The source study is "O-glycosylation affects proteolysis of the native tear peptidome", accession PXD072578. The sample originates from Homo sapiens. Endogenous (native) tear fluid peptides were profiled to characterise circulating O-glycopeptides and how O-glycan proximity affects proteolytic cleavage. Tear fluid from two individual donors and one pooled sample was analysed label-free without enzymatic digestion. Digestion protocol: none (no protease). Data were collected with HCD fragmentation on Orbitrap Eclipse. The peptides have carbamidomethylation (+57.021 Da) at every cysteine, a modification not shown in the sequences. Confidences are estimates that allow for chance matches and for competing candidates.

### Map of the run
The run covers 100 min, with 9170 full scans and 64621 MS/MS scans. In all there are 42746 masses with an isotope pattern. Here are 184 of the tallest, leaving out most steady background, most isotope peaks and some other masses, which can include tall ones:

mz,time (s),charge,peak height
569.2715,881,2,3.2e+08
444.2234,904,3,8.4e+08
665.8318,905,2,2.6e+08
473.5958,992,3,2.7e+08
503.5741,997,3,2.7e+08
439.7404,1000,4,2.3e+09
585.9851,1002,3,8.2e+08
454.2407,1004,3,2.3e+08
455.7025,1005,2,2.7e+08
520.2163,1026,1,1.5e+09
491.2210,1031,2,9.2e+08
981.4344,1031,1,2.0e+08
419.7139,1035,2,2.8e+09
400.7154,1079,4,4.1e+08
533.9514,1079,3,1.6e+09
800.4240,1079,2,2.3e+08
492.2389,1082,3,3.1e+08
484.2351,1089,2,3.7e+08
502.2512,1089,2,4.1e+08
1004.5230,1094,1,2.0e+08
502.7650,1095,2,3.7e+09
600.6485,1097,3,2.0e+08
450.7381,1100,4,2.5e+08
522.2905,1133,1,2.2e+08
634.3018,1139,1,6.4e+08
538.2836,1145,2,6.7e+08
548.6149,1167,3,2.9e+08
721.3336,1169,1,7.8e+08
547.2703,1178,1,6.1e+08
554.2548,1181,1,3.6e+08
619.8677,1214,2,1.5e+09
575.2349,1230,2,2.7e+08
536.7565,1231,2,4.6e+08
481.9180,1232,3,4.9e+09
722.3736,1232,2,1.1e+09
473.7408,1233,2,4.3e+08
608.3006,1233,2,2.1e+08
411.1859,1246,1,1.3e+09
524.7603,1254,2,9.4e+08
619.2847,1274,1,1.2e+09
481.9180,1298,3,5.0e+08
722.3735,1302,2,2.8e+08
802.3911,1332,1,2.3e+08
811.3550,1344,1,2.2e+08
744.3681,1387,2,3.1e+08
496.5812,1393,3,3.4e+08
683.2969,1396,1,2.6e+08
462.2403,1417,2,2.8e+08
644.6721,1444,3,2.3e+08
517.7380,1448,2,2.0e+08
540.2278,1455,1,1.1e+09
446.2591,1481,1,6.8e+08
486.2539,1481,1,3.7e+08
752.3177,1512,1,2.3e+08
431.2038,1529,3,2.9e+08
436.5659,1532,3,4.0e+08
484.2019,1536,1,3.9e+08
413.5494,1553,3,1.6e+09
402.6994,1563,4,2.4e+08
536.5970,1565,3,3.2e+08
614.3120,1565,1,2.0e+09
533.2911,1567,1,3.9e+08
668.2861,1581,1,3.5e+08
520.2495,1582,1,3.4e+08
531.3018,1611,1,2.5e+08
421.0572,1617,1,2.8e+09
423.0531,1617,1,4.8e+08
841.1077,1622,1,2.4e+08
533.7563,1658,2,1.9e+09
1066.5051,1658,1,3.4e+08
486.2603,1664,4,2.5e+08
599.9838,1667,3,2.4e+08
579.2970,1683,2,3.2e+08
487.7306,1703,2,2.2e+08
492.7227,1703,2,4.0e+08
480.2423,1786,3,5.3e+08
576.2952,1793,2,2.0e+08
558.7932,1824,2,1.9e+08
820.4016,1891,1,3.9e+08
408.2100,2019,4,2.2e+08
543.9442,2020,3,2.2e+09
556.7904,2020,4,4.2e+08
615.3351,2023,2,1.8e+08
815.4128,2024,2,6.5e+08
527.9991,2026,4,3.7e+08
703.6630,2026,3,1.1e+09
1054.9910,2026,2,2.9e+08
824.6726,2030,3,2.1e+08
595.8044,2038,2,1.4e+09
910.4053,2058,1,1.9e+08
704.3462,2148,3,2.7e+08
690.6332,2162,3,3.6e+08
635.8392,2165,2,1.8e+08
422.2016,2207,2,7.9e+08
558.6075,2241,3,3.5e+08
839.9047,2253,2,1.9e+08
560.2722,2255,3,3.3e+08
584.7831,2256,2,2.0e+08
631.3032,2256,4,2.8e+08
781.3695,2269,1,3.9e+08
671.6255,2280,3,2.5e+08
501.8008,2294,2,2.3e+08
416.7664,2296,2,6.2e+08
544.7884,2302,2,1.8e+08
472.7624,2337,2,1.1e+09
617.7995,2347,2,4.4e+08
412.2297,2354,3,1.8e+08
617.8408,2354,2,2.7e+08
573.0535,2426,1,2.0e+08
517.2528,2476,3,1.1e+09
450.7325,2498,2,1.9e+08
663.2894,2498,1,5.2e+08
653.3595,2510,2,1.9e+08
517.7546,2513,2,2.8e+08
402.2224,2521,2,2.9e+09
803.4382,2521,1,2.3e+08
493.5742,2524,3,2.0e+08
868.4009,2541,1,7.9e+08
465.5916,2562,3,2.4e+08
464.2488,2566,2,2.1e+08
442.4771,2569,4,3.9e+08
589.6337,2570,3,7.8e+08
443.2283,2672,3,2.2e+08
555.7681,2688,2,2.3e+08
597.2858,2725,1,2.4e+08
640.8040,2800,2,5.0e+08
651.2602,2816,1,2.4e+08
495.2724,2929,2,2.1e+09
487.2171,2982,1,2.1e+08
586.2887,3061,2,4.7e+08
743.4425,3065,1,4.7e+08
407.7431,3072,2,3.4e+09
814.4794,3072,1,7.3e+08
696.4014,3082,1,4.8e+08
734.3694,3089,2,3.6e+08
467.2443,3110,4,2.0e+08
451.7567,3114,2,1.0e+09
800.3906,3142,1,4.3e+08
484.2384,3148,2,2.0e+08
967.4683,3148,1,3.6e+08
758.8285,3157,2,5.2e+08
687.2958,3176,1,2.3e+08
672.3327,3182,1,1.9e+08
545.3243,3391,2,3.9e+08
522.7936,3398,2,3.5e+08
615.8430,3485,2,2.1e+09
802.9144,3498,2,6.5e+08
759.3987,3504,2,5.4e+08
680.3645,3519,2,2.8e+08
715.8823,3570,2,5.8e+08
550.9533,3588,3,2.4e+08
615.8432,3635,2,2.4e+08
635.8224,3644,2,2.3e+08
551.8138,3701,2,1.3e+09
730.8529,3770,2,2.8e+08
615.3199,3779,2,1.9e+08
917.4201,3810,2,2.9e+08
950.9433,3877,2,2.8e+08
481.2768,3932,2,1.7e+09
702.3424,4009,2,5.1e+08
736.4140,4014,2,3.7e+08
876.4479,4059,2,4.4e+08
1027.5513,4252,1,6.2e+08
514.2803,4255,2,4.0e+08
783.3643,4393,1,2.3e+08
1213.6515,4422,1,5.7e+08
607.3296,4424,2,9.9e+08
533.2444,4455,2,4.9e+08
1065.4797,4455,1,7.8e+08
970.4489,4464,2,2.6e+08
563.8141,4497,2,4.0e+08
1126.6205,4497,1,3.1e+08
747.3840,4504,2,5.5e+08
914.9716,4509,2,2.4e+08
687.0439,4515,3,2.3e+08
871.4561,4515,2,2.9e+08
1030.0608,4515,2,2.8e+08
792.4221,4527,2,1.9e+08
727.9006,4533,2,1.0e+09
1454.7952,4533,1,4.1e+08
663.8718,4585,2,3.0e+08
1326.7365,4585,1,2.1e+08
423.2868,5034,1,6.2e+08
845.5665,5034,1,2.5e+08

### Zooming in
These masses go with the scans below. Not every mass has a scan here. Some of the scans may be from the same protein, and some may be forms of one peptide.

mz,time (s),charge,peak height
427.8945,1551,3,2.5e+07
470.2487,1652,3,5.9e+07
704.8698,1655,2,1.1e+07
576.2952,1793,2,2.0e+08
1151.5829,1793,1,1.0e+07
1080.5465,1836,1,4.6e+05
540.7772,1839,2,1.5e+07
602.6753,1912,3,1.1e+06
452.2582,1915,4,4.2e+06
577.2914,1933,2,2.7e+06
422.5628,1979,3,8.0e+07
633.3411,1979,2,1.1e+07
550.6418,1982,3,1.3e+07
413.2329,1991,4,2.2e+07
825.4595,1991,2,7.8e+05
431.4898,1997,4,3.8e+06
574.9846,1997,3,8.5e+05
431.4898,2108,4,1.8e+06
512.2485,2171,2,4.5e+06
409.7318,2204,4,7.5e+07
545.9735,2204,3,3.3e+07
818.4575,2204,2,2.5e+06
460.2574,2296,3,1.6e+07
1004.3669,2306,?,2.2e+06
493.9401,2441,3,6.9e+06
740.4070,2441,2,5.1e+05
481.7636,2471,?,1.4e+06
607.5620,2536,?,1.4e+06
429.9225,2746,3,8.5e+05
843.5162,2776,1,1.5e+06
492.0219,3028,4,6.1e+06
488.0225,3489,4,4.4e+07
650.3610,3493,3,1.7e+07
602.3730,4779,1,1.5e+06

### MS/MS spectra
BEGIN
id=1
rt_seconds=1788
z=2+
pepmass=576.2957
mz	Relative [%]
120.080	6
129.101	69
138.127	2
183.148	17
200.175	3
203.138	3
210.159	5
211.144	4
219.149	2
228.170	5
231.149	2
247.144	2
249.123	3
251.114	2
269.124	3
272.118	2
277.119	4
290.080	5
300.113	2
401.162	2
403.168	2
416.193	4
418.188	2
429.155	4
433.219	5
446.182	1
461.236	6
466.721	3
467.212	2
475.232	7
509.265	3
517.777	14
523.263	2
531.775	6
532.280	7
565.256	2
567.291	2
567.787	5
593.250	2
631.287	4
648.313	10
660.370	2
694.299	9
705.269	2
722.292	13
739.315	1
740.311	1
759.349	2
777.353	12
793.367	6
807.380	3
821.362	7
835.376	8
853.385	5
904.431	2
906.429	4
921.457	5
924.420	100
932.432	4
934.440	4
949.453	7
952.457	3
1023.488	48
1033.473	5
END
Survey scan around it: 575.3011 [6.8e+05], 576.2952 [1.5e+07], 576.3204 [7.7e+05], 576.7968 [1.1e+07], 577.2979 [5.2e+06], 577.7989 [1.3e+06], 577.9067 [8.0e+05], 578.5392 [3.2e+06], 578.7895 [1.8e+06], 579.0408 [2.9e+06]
Peak annotations: {"203.138": "y2", "648.313": "y5", "777.353": "y6", "924.420": "y7", "1023.488": "y8", "228.170": "b2", "949.453": "b7", "475.232": "b7++", "531.775": "b8++", "631.287": "y5-NH3", "759.349": "y6-H2O", "210.159": "b2-H2O", "211.144": "b2-NH3", "932.432": "b7-NH3", "466.721": "b7-NH3++", "523.263": "b8-NH3++", "200.175": "a2", "921.457": "a7", "567.291": "p-H2O++", "567.787": "p-NH3++", "219.149": "int VF-CO", "247.144": "int VF", "249.123": "int FE-CO", "277.119": "int FE", "290.080": "int CE", "433.219": "int FER", "446.182": "int ERC", "593.250": "int FERC", "120.080": "imm F", "532.280": "b8++ isotope"}
Leading candidate: KVFERCELA
Confidence: 99%

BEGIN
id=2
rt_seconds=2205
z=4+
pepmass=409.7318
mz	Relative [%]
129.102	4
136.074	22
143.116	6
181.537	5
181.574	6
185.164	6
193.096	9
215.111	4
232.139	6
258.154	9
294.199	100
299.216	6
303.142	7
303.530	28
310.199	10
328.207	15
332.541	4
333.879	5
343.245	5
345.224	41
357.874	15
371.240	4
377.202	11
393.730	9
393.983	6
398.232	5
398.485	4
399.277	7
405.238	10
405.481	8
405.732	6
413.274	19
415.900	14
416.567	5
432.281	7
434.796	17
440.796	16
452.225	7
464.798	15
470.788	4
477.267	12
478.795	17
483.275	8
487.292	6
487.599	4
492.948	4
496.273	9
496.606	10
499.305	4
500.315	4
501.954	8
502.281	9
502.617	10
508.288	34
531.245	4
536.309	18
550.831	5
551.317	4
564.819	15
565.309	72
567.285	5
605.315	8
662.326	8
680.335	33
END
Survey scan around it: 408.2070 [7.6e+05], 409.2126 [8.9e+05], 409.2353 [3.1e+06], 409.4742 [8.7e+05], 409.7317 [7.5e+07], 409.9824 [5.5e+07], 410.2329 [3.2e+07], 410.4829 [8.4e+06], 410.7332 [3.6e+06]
Peak annotations: {"345.224": "y3", "508.288": "y4", "565.309": "y5", "680.335": "y6", "258.154": "b2", "371.240": "b3", "413.274": "b7++", "478.795": "b8++", "536.309": "b9++", "357.874": "b9+++", "564.819": "b10++", "483.275": "b12+++", "502.281": "b13+++", "662.326": "y6-H2O", "343.245": "a3", "405.481": "p-NH3++++", "136.074": "imm Y", "405.732": "p-NH3++++ isotope", "502.617": "b13+++ isotope"}
Leading candidate: RTLKRLGMDGYRGI
Confidence: 99%

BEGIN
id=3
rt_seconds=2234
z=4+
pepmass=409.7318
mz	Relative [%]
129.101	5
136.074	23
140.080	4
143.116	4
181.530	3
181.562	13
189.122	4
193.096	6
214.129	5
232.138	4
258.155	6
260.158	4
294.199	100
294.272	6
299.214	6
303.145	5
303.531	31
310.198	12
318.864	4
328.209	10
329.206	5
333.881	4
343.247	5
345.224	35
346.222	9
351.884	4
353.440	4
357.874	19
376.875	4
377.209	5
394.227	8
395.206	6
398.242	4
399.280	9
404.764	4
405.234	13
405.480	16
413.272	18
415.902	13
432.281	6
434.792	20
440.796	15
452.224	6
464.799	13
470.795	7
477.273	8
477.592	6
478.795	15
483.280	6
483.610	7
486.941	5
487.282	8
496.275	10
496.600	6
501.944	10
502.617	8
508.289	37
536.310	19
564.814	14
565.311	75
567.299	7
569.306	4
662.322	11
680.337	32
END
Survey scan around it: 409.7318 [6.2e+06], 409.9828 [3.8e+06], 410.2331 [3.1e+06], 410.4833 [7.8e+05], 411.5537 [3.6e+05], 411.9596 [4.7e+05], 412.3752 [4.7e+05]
Same precursor as scan 2 and at about the same time. Shared peaks include scan 2's b9++, b9+++, b10++, b12+++, y3, y4, y5 and y6.
Peak annotations: {"189.122": "y2", "345.224": "y3", "508.289": "y4", "565.311": "y5", "680.337": "y6", "569.306": "y10++", "258.155": "b2", "413.272": "b7++", "478.795": "b8++", "536.310": "b9++", "357.874": "b9+++", "564.814": "b10++", "376.875": "b10+++", "483.280": "b12+++", "662.322": "y6-H2O", "404.764": "b7-NH3++", "343.247": "a3", "405.234": "p-H2O++++", "405.480": "p-NH3++++", "214.129": "int RG", "136.074": "imm Y", "377.209": "b10+++ isotope", "483.610": "b12+++ isotope"}
Leading candidate: RTLKRLGMDGYRGI
Confidence: 99%

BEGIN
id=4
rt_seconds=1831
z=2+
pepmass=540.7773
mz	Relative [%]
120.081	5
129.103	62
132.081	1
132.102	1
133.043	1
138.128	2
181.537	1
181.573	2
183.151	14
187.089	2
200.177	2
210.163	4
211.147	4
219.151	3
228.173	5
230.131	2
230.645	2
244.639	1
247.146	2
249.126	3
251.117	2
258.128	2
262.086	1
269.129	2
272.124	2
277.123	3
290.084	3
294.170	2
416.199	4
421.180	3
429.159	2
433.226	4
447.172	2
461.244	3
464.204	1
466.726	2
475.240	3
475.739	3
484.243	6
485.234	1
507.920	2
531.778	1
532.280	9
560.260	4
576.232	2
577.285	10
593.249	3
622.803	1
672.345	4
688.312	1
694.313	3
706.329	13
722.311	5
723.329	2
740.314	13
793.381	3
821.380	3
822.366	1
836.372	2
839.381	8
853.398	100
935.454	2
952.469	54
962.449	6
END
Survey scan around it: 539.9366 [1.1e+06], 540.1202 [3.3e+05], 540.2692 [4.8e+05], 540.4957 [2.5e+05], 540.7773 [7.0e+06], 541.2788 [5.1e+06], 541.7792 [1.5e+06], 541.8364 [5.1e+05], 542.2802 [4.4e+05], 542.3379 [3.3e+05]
Relative to scan 1, this peptide measures about 71.04 Da lighter. Recurring here: that scan's b2 and b7++. Moved by the same mass: that scan's y2 to 132.102 (y1 here), y5 to 577.285 (y4 here), y6 to 706.329 (y5 here), y7 to 853.398 (y6 here), y8 to 952.469 (y7 here).
Peak annotations: {"132.102": "y1", "421.180": "y3", "577.285": "y4", "706.329": "y5", "853.398": "y6", "952.469": "y7", "228.173": "b2", "475.240": "b7++", "560.260": "y4-NH3", "688.312": "y5-H2O", "836.372": "y6-NH3", "210.163": "b2-H2O", "211.147": "b2-NH3", "466.726": "b7-NH3++", "200.177": "a2", "531.778": "p-H2O++", "219.151": "int VF-CO", "247.146": "int VF", "249.126": "int FE-CO", "277.123": "int FE", "290.084": "int CE", "433.226": "int FER", "120.081": "imm F", "133.043": "imm C(cam)"}
Leading candidate: KVFERCEL
Confidence: 99%

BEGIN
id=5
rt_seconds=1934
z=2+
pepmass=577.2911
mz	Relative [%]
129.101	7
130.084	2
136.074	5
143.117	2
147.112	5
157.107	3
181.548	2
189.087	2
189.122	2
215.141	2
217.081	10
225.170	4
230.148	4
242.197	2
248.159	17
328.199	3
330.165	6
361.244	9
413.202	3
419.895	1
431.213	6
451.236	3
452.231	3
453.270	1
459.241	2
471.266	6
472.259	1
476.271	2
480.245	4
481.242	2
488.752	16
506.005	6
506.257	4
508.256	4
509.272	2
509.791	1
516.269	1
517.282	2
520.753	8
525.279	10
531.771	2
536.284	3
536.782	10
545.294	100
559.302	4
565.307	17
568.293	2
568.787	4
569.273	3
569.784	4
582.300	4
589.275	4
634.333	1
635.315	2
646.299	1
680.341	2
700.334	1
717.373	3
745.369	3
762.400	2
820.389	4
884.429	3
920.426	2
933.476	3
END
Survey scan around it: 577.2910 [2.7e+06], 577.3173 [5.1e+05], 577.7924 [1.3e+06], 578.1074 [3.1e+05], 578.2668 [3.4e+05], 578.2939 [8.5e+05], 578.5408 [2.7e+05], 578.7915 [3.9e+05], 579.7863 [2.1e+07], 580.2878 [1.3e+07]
Compared with scan 3, the neutral mass is about 482.33 Da lighter. Shared peaks include that scan's y2, y5 and y6.
Peak annotations: {"189.122": "y2", "565.307": "y5", "680.341": "y6", "589.275": "b5", "646.299": "b6", "328.199": "y3-NH3", "820.389": "y8-CH4SO", "933.476": "y9-CH4SO", "525.279": "b5-CH4SO", "582.300": "b6-CH4SO", "242.197": "a2", "545.294": "p-CH4SO++", "568.293": "p-H2O++", "136.074": "imm Y"}
Leading candidate: RLGM(ox)DGYRGI
Confidence: 90%

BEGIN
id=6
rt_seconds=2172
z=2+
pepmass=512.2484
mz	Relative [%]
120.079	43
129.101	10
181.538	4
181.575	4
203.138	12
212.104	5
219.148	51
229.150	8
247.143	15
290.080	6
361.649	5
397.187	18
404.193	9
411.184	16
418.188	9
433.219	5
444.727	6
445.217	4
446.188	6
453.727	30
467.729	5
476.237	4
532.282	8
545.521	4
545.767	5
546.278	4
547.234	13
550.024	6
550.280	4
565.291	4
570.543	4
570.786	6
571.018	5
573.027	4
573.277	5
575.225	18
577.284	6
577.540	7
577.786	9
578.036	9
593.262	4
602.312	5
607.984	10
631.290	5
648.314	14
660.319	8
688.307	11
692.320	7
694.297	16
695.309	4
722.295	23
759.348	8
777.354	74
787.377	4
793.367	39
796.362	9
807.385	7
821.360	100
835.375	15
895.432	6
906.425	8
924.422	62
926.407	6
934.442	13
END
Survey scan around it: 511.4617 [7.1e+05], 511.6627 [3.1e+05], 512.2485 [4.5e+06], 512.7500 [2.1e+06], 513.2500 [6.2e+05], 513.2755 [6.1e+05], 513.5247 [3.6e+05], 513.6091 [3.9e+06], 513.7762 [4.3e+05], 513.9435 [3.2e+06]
Against scan 1, this peptide measures about 128.09 Da lighter. Recurring here: that scan's y2, y5, y6 and y7. Moved by the same mass, divided by the ion's charge: that scan's b7 to 821.360 (b6 here), b7++ to 411.184 (b6++ here), b8++ to 467.729 (b7++ here).
Peak annotations: {"203.138": "y2", "648.314": "y5", "777.354": "y6", "924.422": "y7", "247.143": "b2", "532.282": "b4", "692.320": "b5", "821.360": "b6", "411.184": "b6++", "934.442": "b7", "467.729": "b7++", "631.290": "y5-NH3", "759.348": "y6-H2O", "906.425": "y7-H2O", "219.148": "a2", "793.367": "a6", "290.080": "int CE", "433.219": "int FER", "575.225": "int ERCE", "120.079": "imm F"}
Leading candidate: VFERCELA
Confidence: 99%

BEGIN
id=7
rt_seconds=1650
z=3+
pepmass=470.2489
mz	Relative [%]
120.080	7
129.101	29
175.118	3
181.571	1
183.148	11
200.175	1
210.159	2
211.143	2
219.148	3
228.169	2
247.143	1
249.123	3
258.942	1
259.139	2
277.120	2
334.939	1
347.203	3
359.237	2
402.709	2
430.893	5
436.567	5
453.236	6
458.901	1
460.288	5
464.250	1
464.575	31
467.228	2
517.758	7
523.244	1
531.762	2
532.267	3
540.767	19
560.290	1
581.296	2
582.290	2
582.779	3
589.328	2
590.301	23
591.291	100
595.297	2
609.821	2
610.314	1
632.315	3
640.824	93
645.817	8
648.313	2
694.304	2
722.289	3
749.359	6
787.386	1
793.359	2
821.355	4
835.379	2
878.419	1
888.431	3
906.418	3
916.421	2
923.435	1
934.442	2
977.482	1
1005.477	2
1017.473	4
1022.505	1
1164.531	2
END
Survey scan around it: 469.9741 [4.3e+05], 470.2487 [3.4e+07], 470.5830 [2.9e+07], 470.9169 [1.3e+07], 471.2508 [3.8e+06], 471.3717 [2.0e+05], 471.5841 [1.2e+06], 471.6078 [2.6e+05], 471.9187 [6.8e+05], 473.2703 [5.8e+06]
Against scan 4, the neutral mass is about 328.18 Da heavier. The peaks in common include scan 4's b2. Moved by the same mass: scan 4's y1 to 460.288 (y4 here), y3 to 749.359 (y6 here).
Peak annotations: {"347.203": "y3", "460.288": "y4", "589.328": "y5", "749.359": "y6", "453.236": "y7++", "517.758": "y8++", "591.291": "y9++", "640.824": "y10++", "228.169": "b2", "259.139": "y2-NH3", "888.431": "y7-NH3", "1017.473": "y8-NH3", "1164.531": "y9-NH3", "582.290": "y9-H2O++", "582.779": "y9-NH3++", "632.315": "y10-NH3++", "210.159": "b2-H2O", "211.143": "b2-NH3", "200.175": "a2", "464.250": "p-H2O+++", "464.575": "p-NH3+++", "219.148": "int VF-CO", "247.143": "int VF", "249.123": "int FE-CO", "277.120": "int FE", "120.080": "imm F"}
Leading candidate: KVFERCELART
Confidence: 99%

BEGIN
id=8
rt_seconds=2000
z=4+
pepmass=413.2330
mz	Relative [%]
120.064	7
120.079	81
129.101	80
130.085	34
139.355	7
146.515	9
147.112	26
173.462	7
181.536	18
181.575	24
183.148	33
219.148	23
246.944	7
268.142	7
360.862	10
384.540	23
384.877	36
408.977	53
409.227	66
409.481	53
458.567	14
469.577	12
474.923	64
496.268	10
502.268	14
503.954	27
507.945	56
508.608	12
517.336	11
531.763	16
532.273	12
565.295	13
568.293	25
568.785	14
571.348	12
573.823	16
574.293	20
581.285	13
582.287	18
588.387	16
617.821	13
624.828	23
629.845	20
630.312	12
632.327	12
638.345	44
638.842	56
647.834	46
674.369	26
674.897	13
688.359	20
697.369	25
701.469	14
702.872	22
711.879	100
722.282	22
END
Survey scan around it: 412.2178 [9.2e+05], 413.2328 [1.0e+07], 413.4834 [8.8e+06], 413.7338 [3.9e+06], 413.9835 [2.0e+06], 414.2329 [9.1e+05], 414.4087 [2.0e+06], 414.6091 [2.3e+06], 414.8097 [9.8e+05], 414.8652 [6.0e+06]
Relative to scan 7, this peptide measures about 241.18 Da heavier. Moved by the same mass, divided by the ion's charge: scan 7's y3 to 588.387 (y5 here), y4 to 701.469 (y6 here), y7++ to 573.823 (y9++ here), y8++ to 638.345 (y10++ here), y9++ to 711.879 (y11++ here).
Peak annotations: {"147.112": "y1", "517.336": "y4", "588.387": "y5", "701.469": "y6", "573.823": "y9++", "638.345": "y10++", "711.879": "y11++", "474.923": "y11+++", "507.945": "y12+++", "531.763": "b8++", "129.101": "y1-H2O", "130.085": "y1-NH3", "571.348": "y5-NH3", "702.872": "y11-H2O++", "408.977": "p-NH3++++", "120.079": "imm F", "409.227": "p-NH3++++ isotope", "409.481": "p-NH3++++ 2nd isotope", "638.842": "y10++ isotope"}
Leading candidate: KVFERCELARTLK
Confidence: 99%

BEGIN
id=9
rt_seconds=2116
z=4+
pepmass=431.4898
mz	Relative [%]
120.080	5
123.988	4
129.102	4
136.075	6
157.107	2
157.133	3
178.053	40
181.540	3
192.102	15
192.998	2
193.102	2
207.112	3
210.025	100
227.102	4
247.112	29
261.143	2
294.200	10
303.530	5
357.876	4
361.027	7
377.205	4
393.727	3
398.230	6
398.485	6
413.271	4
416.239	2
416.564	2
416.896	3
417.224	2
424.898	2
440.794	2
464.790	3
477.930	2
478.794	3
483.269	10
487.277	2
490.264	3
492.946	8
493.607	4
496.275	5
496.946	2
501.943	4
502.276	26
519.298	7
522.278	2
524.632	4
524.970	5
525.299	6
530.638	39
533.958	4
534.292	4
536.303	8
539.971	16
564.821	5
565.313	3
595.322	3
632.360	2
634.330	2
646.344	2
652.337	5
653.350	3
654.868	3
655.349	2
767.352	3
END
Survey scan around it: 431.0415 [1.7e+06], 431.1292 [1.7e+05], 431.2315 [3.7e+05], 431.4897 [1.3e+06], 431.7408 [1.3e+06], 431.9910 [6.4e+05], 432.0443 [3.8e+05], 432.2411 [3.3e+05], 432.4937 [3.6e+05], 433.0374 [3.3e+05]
Relative to scan 2, this peptide measures about 87.03 Da heavier. The peaks in common include that scan's b7++, b8++, b9++, b9+++, b10++, b12+++ and b13+++. Shifted by that mass: that scan's y4 to 595.322 (y5 here), y5 to 652.337 (y6 here).
Peak annotations: {"595.322": "y5", "652.337": "y6", "413.271": "b7++", "478.794": "b8++", "536.303": "b9++", "357.876": "b9+++", "564.821": "b10++", "646.344": "b11++", "483.269": "b12+++", "502.276": "b13+++", "539.971": "b14+++", "634.330": "y6-H2O", "136.075": "imm Y"}
Leading candidate: RTLKRLGMDGYRGIS
Confidence: 99%

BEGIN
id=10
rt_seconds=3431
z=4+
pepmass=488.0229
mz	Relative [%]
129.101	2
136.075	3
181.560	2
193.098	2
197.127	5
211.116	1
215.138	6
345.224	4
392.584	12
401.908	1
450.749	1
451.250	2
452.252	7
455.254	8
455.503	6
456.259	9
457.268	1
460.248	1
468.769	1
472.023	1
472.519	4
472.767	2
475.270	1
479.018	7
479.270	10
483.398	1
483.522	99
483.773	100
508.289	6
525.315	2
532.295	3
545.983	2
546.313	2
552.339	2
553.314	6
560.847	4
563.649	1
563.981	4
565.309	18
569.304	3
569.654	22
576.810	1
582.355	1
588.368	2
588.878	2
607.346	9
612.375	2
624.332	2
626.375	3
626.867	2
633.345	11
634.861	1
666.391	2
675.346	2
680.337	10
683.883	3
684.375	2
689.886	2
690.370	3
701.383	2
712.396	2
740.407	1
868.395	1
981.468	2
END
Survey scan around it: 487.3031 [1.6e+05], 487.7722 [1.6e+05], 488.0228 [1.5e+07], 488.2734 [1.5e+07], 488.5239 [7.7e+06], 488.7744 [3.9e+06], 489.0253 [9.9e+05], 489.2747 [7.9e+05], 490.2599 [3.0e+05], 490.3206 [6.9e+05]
Relative to scan 2, the neutral mass is about 313.16 Da heavier. Recurring here: scan 2's y3, y4, y5 and y6.
Peak annotations: {"345.224": "y3", "508.289": "y4", "565.309": "y5", "680.337": "y6", "868.395": "y8", "981.468": "y9", "569.304": "y10++", "633.345": "y11++", "689.886": "y12++", "740.407": "y13++", "545.983": "y14+++", "569.654": "y15+++", "607.346": "y16+++", "624.332": "y11-H2O++", "553.314": "b5-H2O", "666.391": "b6-H2O", "560.847": "b10-H2O++", "626.375": "b11-H2O++", "626.867": "b11-NH3++", "683.883": "b12-H2O++", "684.375": "b12-NH3++", "712.396": "b13-H2O++", "215.138": "a2", "483.522": "p-H2O++++", "483.773": "p-NH3++++", "136.075": "imm Y", "546.313": "y14+++ isotope"}
Leading candidate: ELARTLKRLGMDGYRGI
Confidence: 99%

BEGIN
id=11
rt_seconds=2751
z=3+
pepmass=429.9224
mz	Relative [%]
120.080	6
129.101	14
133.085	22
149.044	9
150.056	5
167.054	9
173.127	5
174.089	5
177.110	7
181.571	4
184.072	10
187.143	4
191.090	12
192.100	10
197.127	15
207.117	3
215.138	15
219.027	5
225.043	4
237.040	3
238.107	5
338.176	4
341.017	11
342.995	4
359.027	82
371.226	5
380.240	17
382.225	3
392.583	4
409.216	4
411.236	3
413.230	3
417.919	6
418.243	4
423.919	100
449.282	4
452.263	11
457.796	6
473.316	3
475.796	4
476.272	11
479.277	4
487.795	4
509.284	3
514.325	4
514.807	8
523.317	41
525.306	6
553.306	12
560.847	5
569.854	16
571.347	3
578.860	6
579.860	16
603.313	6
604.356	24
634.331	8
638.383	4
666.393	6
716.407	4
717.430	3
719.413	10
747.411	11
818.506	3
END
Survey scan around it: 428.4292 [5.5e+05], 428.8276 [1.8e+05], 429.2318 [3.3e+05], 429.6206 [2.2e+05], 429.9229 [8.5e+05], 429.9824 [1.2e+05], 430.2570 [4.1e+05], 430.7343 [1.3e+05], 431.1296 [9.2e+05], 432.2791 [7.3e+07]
Peak annotations: {"150.056": "y1", "476.272": "y4", "604.356": "y5", "717.430": "y6", "818.506": "y7", "487.795": "y8++", "523.317": "y9++", "579.860": "y10++", "569.854": "b10++", "514.807": "y9-NH3++", "571.347": "y10-NH3++", "452.263": "b4-H2O", "553.306": "b5-H2O", "666.393": "b6-H2O", "475.796": "b8-H2O++", "560.847": "b10-H2O++", "215.138": "a2", "423.919": "p-H2O+++"}
Leading candidate: ELARTLKRLGM
Confidence: 99%

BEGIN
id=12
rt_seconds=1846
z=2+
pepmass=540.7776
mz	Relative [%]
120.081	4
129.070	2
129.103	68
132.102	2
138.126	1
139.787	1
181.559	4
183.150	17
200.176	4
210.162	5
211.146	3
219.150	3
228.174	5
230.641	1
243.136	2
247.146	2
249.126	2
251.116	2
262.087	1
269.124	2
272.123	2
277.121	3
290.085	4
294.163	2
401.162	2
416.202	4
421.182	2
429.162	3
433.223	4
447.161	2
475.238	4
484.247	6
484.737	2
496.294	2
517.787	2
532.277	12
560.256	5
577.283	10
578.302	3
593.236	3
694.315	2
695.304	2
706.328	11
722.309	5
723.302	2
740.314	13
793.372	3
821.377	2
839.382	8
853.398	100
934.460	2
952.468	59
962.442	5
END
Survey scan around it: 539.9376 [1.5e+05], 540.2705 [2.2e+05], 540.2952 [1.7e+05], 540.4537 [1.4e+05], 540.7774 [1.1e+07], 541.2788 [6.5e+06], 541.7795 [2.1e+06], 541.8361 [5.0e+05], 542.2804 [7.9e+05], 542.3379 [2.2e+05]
The same precursor as scan 4 and at about the same time. Shared peaks include that scan's b2, b7++, y1, y3, y4, y5, y6 and y7.
Peak annotations: {"132.102": "y1", "421.182": "y3", "577.283": "y4", "706.328": "y5", "853.398": "y6", "952.468": "y7", "228.174": "b2", "475.238": "b7++", "243.136": "y2-H2O", "560.256": "y4-NH3", "934.460": "y7-H2O", "210.162": "b2-H2O", "211.146": "b2-NH3", "200.176": "a2", "532.277": "p-NH3++", "247.146": "int VF", "249.126": "int FE-CO", "262.087": "int CE-CO", "277.121": "int FE", "290.085": "int CE", "433.223": "int FER", "120.081": "imm F"}
Leading candidate: KVFERCEL
Confidence: 99%

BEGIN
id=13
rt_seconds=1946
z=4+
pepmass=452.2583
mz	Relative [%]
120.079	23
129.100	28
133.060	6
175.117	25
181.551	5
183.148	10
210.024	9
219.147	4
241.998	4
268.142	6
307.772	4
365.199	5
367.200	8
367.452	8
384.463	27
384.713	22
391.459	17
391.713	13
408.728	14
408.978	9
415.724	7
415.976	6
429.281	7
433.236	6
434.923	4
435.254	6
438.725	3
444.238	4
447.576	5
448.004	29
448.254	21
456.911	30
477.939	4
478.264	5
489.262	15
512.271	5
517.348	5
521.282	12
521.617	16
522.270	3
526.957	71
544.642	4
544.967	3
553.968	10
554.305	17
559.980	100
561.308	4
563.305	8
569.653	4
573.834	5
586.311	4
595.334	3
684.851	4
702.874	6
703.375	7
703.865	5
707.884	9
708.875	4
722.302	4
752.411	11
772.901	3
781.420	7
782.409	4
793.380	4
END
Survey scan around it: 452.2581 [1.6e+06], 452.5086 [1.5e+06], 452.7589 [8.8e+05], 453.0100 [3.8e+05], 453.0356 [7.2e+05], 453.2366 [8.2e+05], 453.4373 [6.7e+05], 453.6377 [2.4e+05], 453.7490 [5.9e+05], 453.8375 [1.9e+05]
Peak annotations: {"175.117": "y1", "517.348": "y4", "429.281": "y7++", "573.834": "y9++", "434.923": "y10+++", "477.939": "y11+++", "526.957": "y12+++", "559.980": "y13+++", "752.411": "b12++", "544.642": "b13+++", "707.884": "y11-NH3++", "781.420": "y12-NH3++", "448.004": "p-NH3++++", "120.079": "imm F", "448.254": "p-NH3++++ isotope"}
Leading candidate: KVFERCELARTLKR
Confidence: 99%

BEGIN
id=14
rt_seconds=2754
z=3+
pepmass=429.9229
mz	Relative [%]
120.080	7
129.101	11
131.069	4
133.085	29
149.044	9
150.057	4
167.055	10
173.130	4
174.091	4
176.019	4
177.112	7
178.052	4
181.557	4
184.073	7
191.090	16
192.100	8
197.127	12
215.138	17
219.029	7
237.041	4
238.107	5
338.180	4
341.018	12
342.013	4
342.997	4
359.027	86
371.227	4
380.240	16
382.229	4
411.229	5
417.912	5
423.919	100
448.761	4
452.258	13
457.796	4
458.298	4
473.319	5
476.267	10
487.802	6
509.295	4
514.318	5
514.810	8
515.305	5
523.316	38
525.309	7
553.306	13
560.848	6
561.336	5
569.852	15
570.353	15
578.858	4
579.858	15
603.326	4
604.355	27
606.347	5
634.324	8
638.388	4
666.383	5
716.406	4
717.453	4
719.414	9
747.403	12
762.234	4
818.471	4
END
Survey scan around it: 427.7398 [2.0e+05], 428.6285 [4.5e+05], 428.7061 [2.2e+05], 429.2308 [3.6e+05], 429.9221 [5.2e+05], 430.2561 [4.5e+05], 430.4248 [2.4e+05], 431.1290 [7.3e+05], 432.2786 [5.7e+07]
The same precursor as scan 11 and at about the same time. Recurring here: scan 11's b10++, y1, y4, y5, y8++, y9++ and y10++.
Peak annotations: {"150.057": "y1", "476.267": "y4", "604.355": "y5", "717.453": "y6", "487.802": "y8++", "523.316": "y9++", "579.858": "y10++", "569.852": "b10++", "514.318": "y9-H2O++", "514.810": "y9-NH3++", "452.258": "b4-H2O", "553.306": "b5-H2O", "666.383": "b6-H2O", "560.848": "b10-H2O++", "561.336": "b10-NH3++", "215.138": "a2", "423.919": "p-H2O+++", "570.353": "b10++ isotope"}
Leading candidate: ELARTLKRLGM
Confidence: 99%

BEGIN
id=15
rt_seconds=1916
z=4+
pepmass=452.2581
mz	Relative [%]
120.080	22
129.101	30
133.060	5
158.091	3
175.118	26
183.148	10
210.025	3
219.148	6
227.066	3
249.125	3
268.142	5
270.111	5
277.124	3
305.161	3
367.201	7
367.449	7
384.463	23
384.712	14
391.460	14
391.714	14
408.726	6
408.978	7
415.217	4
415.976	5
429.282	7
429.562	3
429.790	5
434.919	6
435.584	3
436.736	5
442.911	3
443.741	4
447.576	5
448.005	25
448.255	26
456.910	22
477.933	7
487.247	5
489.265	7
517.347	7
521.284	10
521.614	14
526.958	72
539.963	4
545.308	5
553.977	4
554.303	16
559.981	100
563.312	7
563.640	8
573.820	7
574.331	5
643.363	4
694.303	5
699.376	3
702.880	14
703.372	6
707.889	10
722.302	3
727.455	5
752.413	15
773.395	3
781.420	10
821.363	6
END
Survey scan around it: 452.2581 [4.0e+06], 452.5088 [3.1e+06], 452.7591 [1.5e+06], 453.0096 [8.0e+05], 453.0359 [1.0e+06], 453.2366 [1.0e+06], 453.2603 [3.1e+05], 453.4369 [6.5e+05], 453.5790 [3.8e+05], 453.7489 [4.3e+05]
Same precursor as scan 13. Shared peaks include that scan's y1, y4, y7++, y9++, y10+++, y11+++, y12+++ and y13+++.
Peak annotations: {"175.118": "y1", "517.347": "y4", "429.282": "y7++", "573.820": "y9++", "434.919": "y10+++", "477.933": "y11+++", "526.958": "y12+++", "559.981": "y13+++", "752.413": "b12++", "158.091": "y1-NH3", "727.455": "y6-NH3", "707.889": "y11-NH3++", "781.420": "y12-NH3++", "487.247": "b4-NH3", "643.363": "b5-NH3", "448.005": "p-NH3++++", "120.080": "imm F", "448.255": "p-NH3++++ isotope"}
Leading candidate: KVFERCELARTLKR
Confidence: 99%

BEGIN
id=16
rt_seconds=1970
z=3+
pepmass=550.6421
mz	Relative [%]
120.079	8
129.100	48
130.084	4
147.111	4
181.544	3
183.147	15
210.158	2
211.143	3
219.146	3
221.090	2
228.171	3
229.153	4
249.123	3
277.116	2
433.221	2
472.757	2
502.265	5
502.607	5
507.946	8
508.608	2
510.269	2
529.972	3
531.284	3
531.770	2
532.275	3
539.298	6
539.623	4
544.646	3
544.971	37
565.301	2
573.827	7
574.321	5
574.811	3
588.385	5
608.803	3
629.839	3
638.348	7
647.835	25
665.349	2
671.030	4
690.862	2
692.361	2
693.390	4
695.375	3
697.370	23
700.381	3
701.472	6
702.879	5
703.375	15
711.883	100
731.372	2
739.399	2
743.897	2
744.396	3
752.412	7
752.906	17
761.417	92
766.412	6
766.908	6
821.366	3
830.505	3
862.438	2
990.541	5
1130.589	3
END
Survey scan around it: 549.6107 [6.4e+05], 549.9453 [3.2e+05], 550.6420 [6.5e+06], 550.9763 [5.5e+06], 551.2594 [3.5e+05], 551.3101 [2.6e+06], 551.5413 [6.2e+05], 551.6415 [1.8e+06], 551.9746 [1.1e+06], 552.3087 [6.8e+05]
The same neutral mass as scan 8, in a different charge state. The peaks in common include that scan's b8++, y1, y5, y6, y9++, y10++, y11++ and y12+++.
Peak annotations: {"147.111": "y1", "588.385": "y5", "701.472": "y6", "830.505": "y7", "990.541": "y8", "573.827": "y9++", "638.348": "y10++", "711.883": "y11++", "761.417": "y12++", "507.946": "y12+++", "228.171": "b2", "531.770": "b8++", "752.412": "b12++", "629.839": "y10-NH3++", "702.879": "y11-H2O++", "703.375": "y11-NH3++", "752.906": "y12-NH3++", "210.158": "b2-H2O", "211.143": "b2-NH3", "743.897": "b12-NH3++", "544.646": "p-H2O+++", "544.971": "p-NH3+++", "433.221": "int FER", "120.079": "imm F", "744.396": "b12-NH3++ isotope"}
Leading candidate: KVFERCELARTLK
Confidence: 99%

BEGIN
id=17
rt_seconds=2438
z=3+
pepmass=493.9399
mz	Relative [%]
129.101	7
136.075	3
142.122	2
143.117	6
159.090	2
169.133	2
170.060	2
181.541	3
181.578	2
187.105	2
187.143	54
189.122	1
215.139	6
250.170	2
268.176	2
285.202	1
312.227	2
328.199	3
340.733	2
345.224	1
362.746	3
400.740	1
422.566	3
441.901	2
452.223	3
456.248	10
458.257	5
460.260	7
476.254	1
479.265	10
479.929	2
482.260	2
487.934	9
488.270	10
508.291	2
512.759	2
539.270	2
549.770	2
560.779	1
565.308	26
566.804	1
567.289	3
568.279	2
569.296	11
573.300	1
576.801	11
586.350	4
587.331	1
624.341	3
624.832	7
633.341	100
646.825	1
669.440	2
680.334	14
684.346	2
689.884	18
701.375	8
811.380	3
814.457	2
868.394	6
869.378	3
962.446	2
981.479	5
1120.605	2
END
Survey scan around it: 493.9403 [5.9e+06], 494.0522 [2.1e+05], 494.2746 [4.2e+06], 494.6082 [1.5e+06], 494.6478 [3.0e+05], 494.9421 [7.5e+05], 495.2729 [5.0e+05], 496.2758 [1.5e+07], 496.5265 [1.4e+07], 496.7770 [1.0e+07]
Relative to scan 2, the neutral mass is about 156.10 Da lighter. Shared peaks include scan 2's y3, y4, y5 and y6. Moved by the same mass, divided by the ion's charge: that scan's b3 to 215.139 (b2 here), b8++ to 400.740 (b7++ here), b9++ to 458.257 (b8++ here).
Peak annotations: {"189.122": "y2", "345.224": "y3", "508.291": "y4", "565.308": "y5", "680.334": "y6", "811.380": "y7", "868.394": "y8", "981.479": "y9", "569.296": "y10++", "633.341": "y11++", "422.566": "y11+++", "689.884": "y12++", "460.260": "y12+++", "215.139": "b2", "250.170": "b4++", "669.440": "b6", "400.740": "b7++", "458.257": "b8++", "328.199": "y3-NH3", "560.779": "y10-NH3++", "624.341": "y11-H2O++", "624.832": "y11-NH3++", "187.143": "a2", "487.934": "p-H2O+++", "488.270": "p-NH3+++", "285.202": "int KR", "136.075": "imm Y"}
Leading candidate: TLKRLGMDGYRGI
Confidence: 99%

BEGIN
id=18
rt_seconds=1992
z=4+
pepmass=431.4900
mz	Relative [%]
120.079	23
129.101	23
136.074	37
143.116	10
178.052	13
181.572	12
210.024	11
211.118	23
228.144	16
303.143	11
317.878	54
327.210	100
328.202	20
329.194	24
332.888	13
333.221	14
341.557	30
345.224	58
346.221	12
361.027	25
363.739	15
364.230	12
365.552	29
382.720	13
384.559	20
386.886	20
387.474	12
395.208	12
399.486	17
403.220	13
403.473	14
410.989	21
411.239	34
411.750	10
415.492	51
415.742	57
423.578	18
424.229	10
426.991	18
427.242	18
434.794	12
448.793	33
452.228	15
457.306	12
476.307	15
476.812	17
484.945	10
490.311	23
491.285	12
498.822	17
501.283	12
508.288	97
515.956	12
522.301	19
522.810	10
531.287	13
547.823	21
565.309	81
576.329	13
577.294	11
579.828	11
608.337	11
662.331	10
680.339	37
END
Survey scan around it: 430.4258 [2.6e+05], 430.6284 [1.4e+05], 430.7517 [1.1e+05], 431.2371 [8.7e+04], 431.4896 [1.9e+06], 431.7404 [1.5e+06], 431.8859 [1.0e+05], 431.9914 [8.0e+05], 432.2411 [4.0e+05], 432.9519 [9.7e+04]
Relative to scan 2, the neutral mass is about 87.03 Da heavier. Recurring here: scan 2's y3, y4, y5 and y6. Shifted by that mass, divided by the ion's charge: scan 2's b9++ to 579.828 (b10++ here), b9+++ to 386.886 (b10+++ here), b10++ to 608.337 (b11++ here), b13+++ to 531.287 (b14+++ here).
Peak annotations: {"345.224": "y3", "508.288": "y4", "565.309": "y5", "680.339": "y6", "577.294": "y10++", "228.144": "b2", "329.194": "b3", "363.739": "b6++", "448.793": "b8++", "579.828": "b10++", "386.886": "b10+++", "608.337": "b11++", "531.287": "b14+++", "328.202": "y3-NH3", "662.331": "y6-H2O", "211.118": "b2-NH3", "415.492": "p-CH4SO++++", "426.991": "p-H2O++++", "427.242": "p-NH3++++", "136.074": "imm Y", "415.742": "p-CH4SO++++ isotope"}
Leading candidate: ARTLKRLGM(ox)DGYRGI
Confidence: 99%

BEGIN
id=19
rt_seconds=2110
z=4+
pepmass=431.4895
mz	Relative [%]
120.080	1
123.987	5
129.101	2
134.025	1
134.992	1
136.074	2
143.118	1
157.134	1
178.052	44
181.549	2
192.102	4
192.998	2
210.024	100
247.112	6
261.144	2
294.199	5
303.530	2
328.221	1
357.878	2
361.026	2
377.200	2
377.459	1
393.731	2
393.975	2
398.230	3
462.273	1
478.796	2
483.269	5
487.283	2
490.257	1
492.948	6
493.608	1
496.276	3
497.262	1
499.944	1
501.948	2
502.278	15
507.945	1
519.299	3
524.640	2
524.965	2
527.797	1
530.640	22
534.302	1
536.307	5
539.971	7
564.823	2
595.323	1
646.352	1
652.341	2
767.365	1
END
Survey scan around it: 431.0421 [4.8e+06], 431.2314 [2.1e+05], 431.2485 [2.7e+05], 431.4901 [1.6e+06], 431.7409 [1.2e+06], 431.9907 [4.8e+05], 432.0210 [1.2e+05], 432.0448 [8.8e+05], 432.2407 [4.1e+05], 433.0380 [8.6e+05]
Same precursor as scan 9 and at about the same time. Shared peaks include scan 9's b9+++, b10++, b11++, b12+++, b13+++, b14+++, y5 and y6.
Peak annotations: {"595.323": "y5", "652.341": "y6", "767.365": "y7", "328.221": "b5++", "478.796": "b8++", "536.307": "b9++", "357.878": "b9+++", "564.823": "b10++", "646.352": "b11++", "483.269": "b12+++", "502.278": "b13+++", "539.971": "b14+++", "527.797": "b9-NH3++", "136.074": "imm Y"}
Leading candidate: RTLKRLGMDGYRGIS
Confidence: 99%

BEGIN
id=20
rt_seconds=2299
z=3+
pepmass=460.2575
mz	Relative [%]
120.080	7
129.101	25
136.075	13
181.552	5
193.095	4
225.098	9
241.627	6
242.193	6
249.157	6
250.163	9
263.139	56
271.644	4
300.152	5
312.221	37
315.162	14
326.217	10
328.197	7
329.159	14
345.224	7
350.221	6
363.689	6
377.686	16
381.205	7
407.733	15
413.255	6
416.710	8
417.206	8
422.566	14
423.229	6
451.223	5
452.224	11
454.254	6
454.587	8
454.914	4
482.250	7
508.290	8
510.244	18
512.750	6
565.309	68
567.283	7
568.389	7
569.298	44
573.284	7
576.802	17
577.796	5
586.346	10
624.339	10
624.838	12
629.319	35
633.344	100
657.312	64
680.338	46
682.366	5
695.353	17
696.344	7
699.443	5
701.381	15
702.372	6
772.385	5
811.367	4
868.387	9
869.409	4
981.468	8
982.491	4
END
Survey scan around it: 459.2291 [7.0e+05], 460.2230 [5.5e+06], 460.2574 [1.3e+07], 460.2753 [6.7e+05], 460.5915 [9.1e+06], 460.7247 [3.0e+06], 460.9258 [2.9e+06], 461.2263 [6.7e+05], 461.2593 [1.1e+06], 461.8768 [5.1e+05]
Relative to scan 17, the neutral mass is about 101.05 Da lighter. Shared peaks include scan 17's y5, y6, y7, y8, y9, y10++, y11++ and y11+++. Moved by the same mass, divided by the ion's charge: that scan's b6 to 568.389 (b5 here), b7++ to 350.221 (b6++ here), b8++ to 407.733 (b7++ here).
Peak annotations: {"345.224": "y3", "508.290": "y4", "565.309": "y5", "680.338": "y6", "811.367": "y7", "868.387": "y8", "981.468": "y9", "569.298": "y10++", "633.344": "y11++", "422.566": "y11+++", "568.389": "b5", "699.443": "b6", "350.221": "b6++", "407.733": "b7++", "624.339": "b11++", "328.197": "y3-NH3", "624.838": "y11-NH3++", "454.254": "p-H2O+++", "454.587": "p-NH3+++", "136.075": "imm Y"}
Leading candidate: LKRLGMDGYRGI
Confidence: 99%

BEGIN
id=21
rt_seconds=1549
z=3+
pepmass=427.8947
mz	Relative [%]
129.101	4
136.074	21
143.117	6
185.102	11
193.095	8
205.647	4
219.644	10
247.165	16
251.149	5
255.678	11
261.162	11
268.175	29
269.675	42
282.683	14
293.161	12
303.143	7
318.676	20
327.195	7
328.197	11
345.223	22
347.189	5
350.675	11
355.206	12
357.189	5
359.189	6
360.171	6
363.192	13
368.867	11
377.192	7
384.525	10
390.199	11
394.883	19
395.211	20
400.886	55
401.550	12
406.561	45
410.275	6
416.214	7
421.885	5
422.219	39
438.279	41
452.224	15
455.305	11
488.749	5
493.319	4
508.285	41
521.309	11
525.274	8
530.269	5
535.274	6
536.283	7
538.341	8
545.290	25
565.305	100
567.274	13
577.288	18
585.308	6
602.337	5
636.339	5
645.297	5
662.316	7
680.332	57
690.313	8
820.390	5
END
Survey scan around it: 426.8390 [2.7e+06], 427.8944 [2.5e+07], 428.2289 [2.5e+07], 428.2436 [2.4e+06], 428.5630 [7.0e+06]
Compared with scan 18, this peptide measures about 441.27 Da lighter. Shared peaks include that scan's y3, y4, y5, y6 and y10++. Shifted by that mass, divided by the ion's charge: that scan's b10++ to 359.189 (b6++ here).
Peak annotations: {"345.223": "y3", "508.285": "y4", "565.305": "y5", "680.332": "y6", "577.288": "y10++", "455.305": "b4", "602.337": "b5", "359.189": "b6++", "328.197": "y3-NH3", "662.316": "y6-H2O", "820.390": "y8-CH4SO", "545.290": "y10-CH4SO++", "268.175": "b2-NH3", "438.279": "b4-NH3", "219.644": "b4-NH3++", "538.341": "b5-CH4SO", "585.308": "b5-NH3", "293.161": "b5-NH3++", "350.675": "b6-NH3++", "567.274": "b10-NH3++", "406.561": "p-CH4SO+++", "421.885": "p-H2O+++", "422.219": "p-NH3+++", "377.192": "int GYR", "136.074": "imm Y"}
Leading candidate: KRLGM(ox)DGYRGI
Confidence: 99%

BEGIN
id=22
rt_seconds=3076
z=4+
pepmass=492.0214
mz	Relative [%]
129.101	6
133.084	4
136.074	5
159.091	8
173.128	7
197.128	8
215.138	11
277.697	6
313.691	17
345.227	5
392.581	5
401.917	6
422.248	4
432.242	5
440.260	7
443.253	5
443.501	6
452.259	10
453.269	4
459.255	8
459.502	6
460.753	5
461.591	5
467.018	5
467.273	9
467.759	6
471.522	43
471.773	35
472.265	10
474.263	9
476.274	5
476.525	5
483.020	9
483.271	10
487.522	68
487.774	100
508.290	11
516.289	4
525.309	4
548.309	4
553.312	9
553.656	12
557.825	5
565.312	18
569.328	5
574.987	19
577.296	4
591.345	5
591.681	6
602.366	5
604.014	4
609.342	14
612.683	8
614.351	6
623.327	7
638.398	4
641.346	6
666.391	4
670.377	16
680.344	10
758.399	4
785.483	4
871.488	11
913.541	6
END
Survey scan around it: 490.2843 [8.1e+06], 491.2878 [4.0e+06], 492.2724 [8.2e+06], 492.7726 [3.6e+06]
Compared with scan 10, this peptide measures about 15.99 Da heavier. Shared peaks include that scan's y3, y4, y5 and y6. Moved by the same mass, divided by the ion's charge: that scan's y10++ to 577.296, y11++ to 641.346, y15+++ to 574.987, y16+++ to 612.683.
Peak annotations: {"345.227": "y3", "508.290": "y4", "565.312": "y5", "680.344": "y6", "577.296": "y10++", "641.346": "y11++", "574.987": "y15+++", "612.683": "y16+++", "609.342": "y11-CH4SO++", "452.259": "b4-H2O", "553.312": "b5-H2O", "666.391": "b6-H2O", "215.138": "a2", "487.522": "p-H2O++++", "487.774": "p-NH3++++", "136.074": "imm Y"}
Leading candidate: ELARTLKRLGM(ox)DGYRGI
Confidence: 99%

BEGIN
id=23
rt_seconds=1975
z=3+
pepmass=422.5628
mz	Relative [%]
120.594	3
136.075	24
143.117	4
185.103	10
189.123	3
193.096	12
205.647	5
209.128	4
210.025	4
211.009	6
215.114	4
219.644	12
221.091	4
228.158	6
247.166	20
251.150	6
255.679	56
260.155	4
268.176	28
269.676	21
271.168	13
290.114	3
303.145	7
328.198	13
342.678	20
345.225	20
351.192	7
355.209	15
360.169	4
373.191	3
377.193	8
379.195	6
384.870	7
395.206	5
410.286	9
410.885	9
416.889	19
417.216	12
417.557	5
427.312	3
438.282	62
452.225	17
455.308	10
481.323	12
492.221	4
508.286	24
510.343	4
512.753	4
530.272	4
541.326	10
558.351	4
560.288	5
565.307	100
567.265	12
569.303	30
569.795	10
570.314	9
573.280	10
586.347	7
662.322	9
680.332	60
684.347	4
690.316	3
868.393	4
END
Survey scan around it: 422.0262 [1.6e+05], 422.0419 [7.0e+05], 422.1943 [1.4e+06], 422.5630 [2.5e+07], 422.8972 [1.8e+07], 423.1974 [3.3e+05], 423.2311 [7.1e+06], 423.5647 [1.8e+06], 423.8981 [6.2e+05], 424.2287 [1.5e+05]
Compared with scan 21, this peptide measures about 16.00 Da lighter. Shared peaks include scan 21's b4, y3, y4, y5 and y6. Moved by the same mass, divided by the ion's charge: that scan's b5 to 586.347, b6++ to 351.192, y10++ to 569.303.
Peak annotations: {"189.123": "y2", "345.225": "y3", "508.286": "y4", "565.307": "y5", "680.332": "y6", "868.393": "y8", "569.303": "y10++", "455.308": "b4", "228.158": "b4++", "586.347": "b5", "351.192": "b6++", "328.198": "y3-NH3", "662.322": "y6-H2O", "560.288": "y10-H2O++", "268.176": "b2-NH3", "438.282": "b4-NH3", "219.644": "b4-NH3++", "684.347": "b6-NH3", "342.678": "b6-NH3++", "452.225": "b8-H2O++", "530.272": "b9-H2O++", "427.312": "a4", "558.351": "a5", "416.889": "p-NH3+++", "193.096": "int GY-CO", "221.091": "int GY", "377.193": "int GYR", "492.221": "int DGYR", "136.075": "imm Y"}
Leading candidate: KRLGMDGYRGI
Confidence: 99%

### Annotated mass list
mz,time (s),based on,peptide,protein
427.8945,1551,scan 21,KRLGM(ox)DGYRGI,LYZ
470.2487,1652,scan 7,KVFERCELART,LYZ
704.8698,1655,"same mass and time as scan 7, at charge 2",KVFERCELART,LYZ
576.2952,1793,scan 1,KVFERCELA,LYZ
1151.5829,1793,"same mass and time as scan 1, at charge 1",KVFERCELA,LYZ
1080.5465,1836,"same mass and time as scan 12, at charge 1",KVFERCEL,LYZ
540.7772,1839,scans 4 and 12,KVFERCEL,LYZ
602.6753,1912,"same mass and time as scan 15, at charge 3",KVFERCELARTLKR,LYZ
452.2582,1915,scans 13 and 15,KVFERCELARTLKR,LYZ
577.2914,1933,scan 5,RLGM(ox)DGYRGI,LYZ
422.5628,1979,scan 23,KRLGMDGYRGI,LYZ
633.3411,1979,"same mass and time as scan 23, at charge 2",KRLGMDGYRGI,LYZ
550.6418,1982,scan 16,KVFERCELARTLK,LYZ
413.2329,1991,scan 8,KVFERCELARTLK,LYZ
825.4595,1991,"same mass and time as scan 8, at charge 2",KVFERCELARTLK,LYZ
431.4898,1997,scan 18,ARTLKRLGM(ox)DGYRGI,LYZ
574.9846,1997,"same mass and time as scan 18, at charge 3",ARTLKRLGM(ox)DGYRGI,LYZ
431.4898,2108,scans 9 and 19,RTLKRLGMDGYRGIS,LYZ
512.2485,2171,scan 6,VFERCELA,LYZ
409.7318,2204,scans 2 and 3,RTLKRLGMDGYRGI,LYZ
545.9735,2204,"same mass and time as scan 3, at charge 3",RTLKRLGMDGYRGI,LYZ
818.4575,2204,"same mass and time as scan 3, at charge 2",RTLKRLGMDGYRGI,LYZ
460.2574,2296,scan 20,LKRLGMDGYRGI,LYZ
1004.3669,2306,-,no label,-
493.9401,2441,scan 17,TLKRLGMDGYRGI,LYZ
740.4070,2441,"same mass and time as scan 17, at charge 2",TLKRLGMDGYRGI,LYZ
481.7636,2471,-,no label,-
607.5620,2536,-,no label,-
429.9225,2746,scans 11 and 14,ELARTLKRLGM,LYZ
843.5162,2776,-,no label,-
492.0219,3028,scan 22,ELARTLKRLGM(ox)DGYRGI,LYZ
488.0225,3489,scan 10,ELARTLKRLGMDGYRGI,LYZ
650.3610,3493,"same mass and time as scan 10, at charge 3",ELARTLKRLGMDGYRGI,LYZ
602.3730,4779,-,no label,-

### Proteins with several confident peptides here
- Scans 1, 2, 3, 4, 5, 6, 7, 8, 9, 10, 11, 12, 13, 14, 15, 16, 17, 18, 19, 20, 21, 22 and 23: 15 peptides of Lysozyme C (LYZ, P61626). These scans cover residues 19-42 of its 148 residues.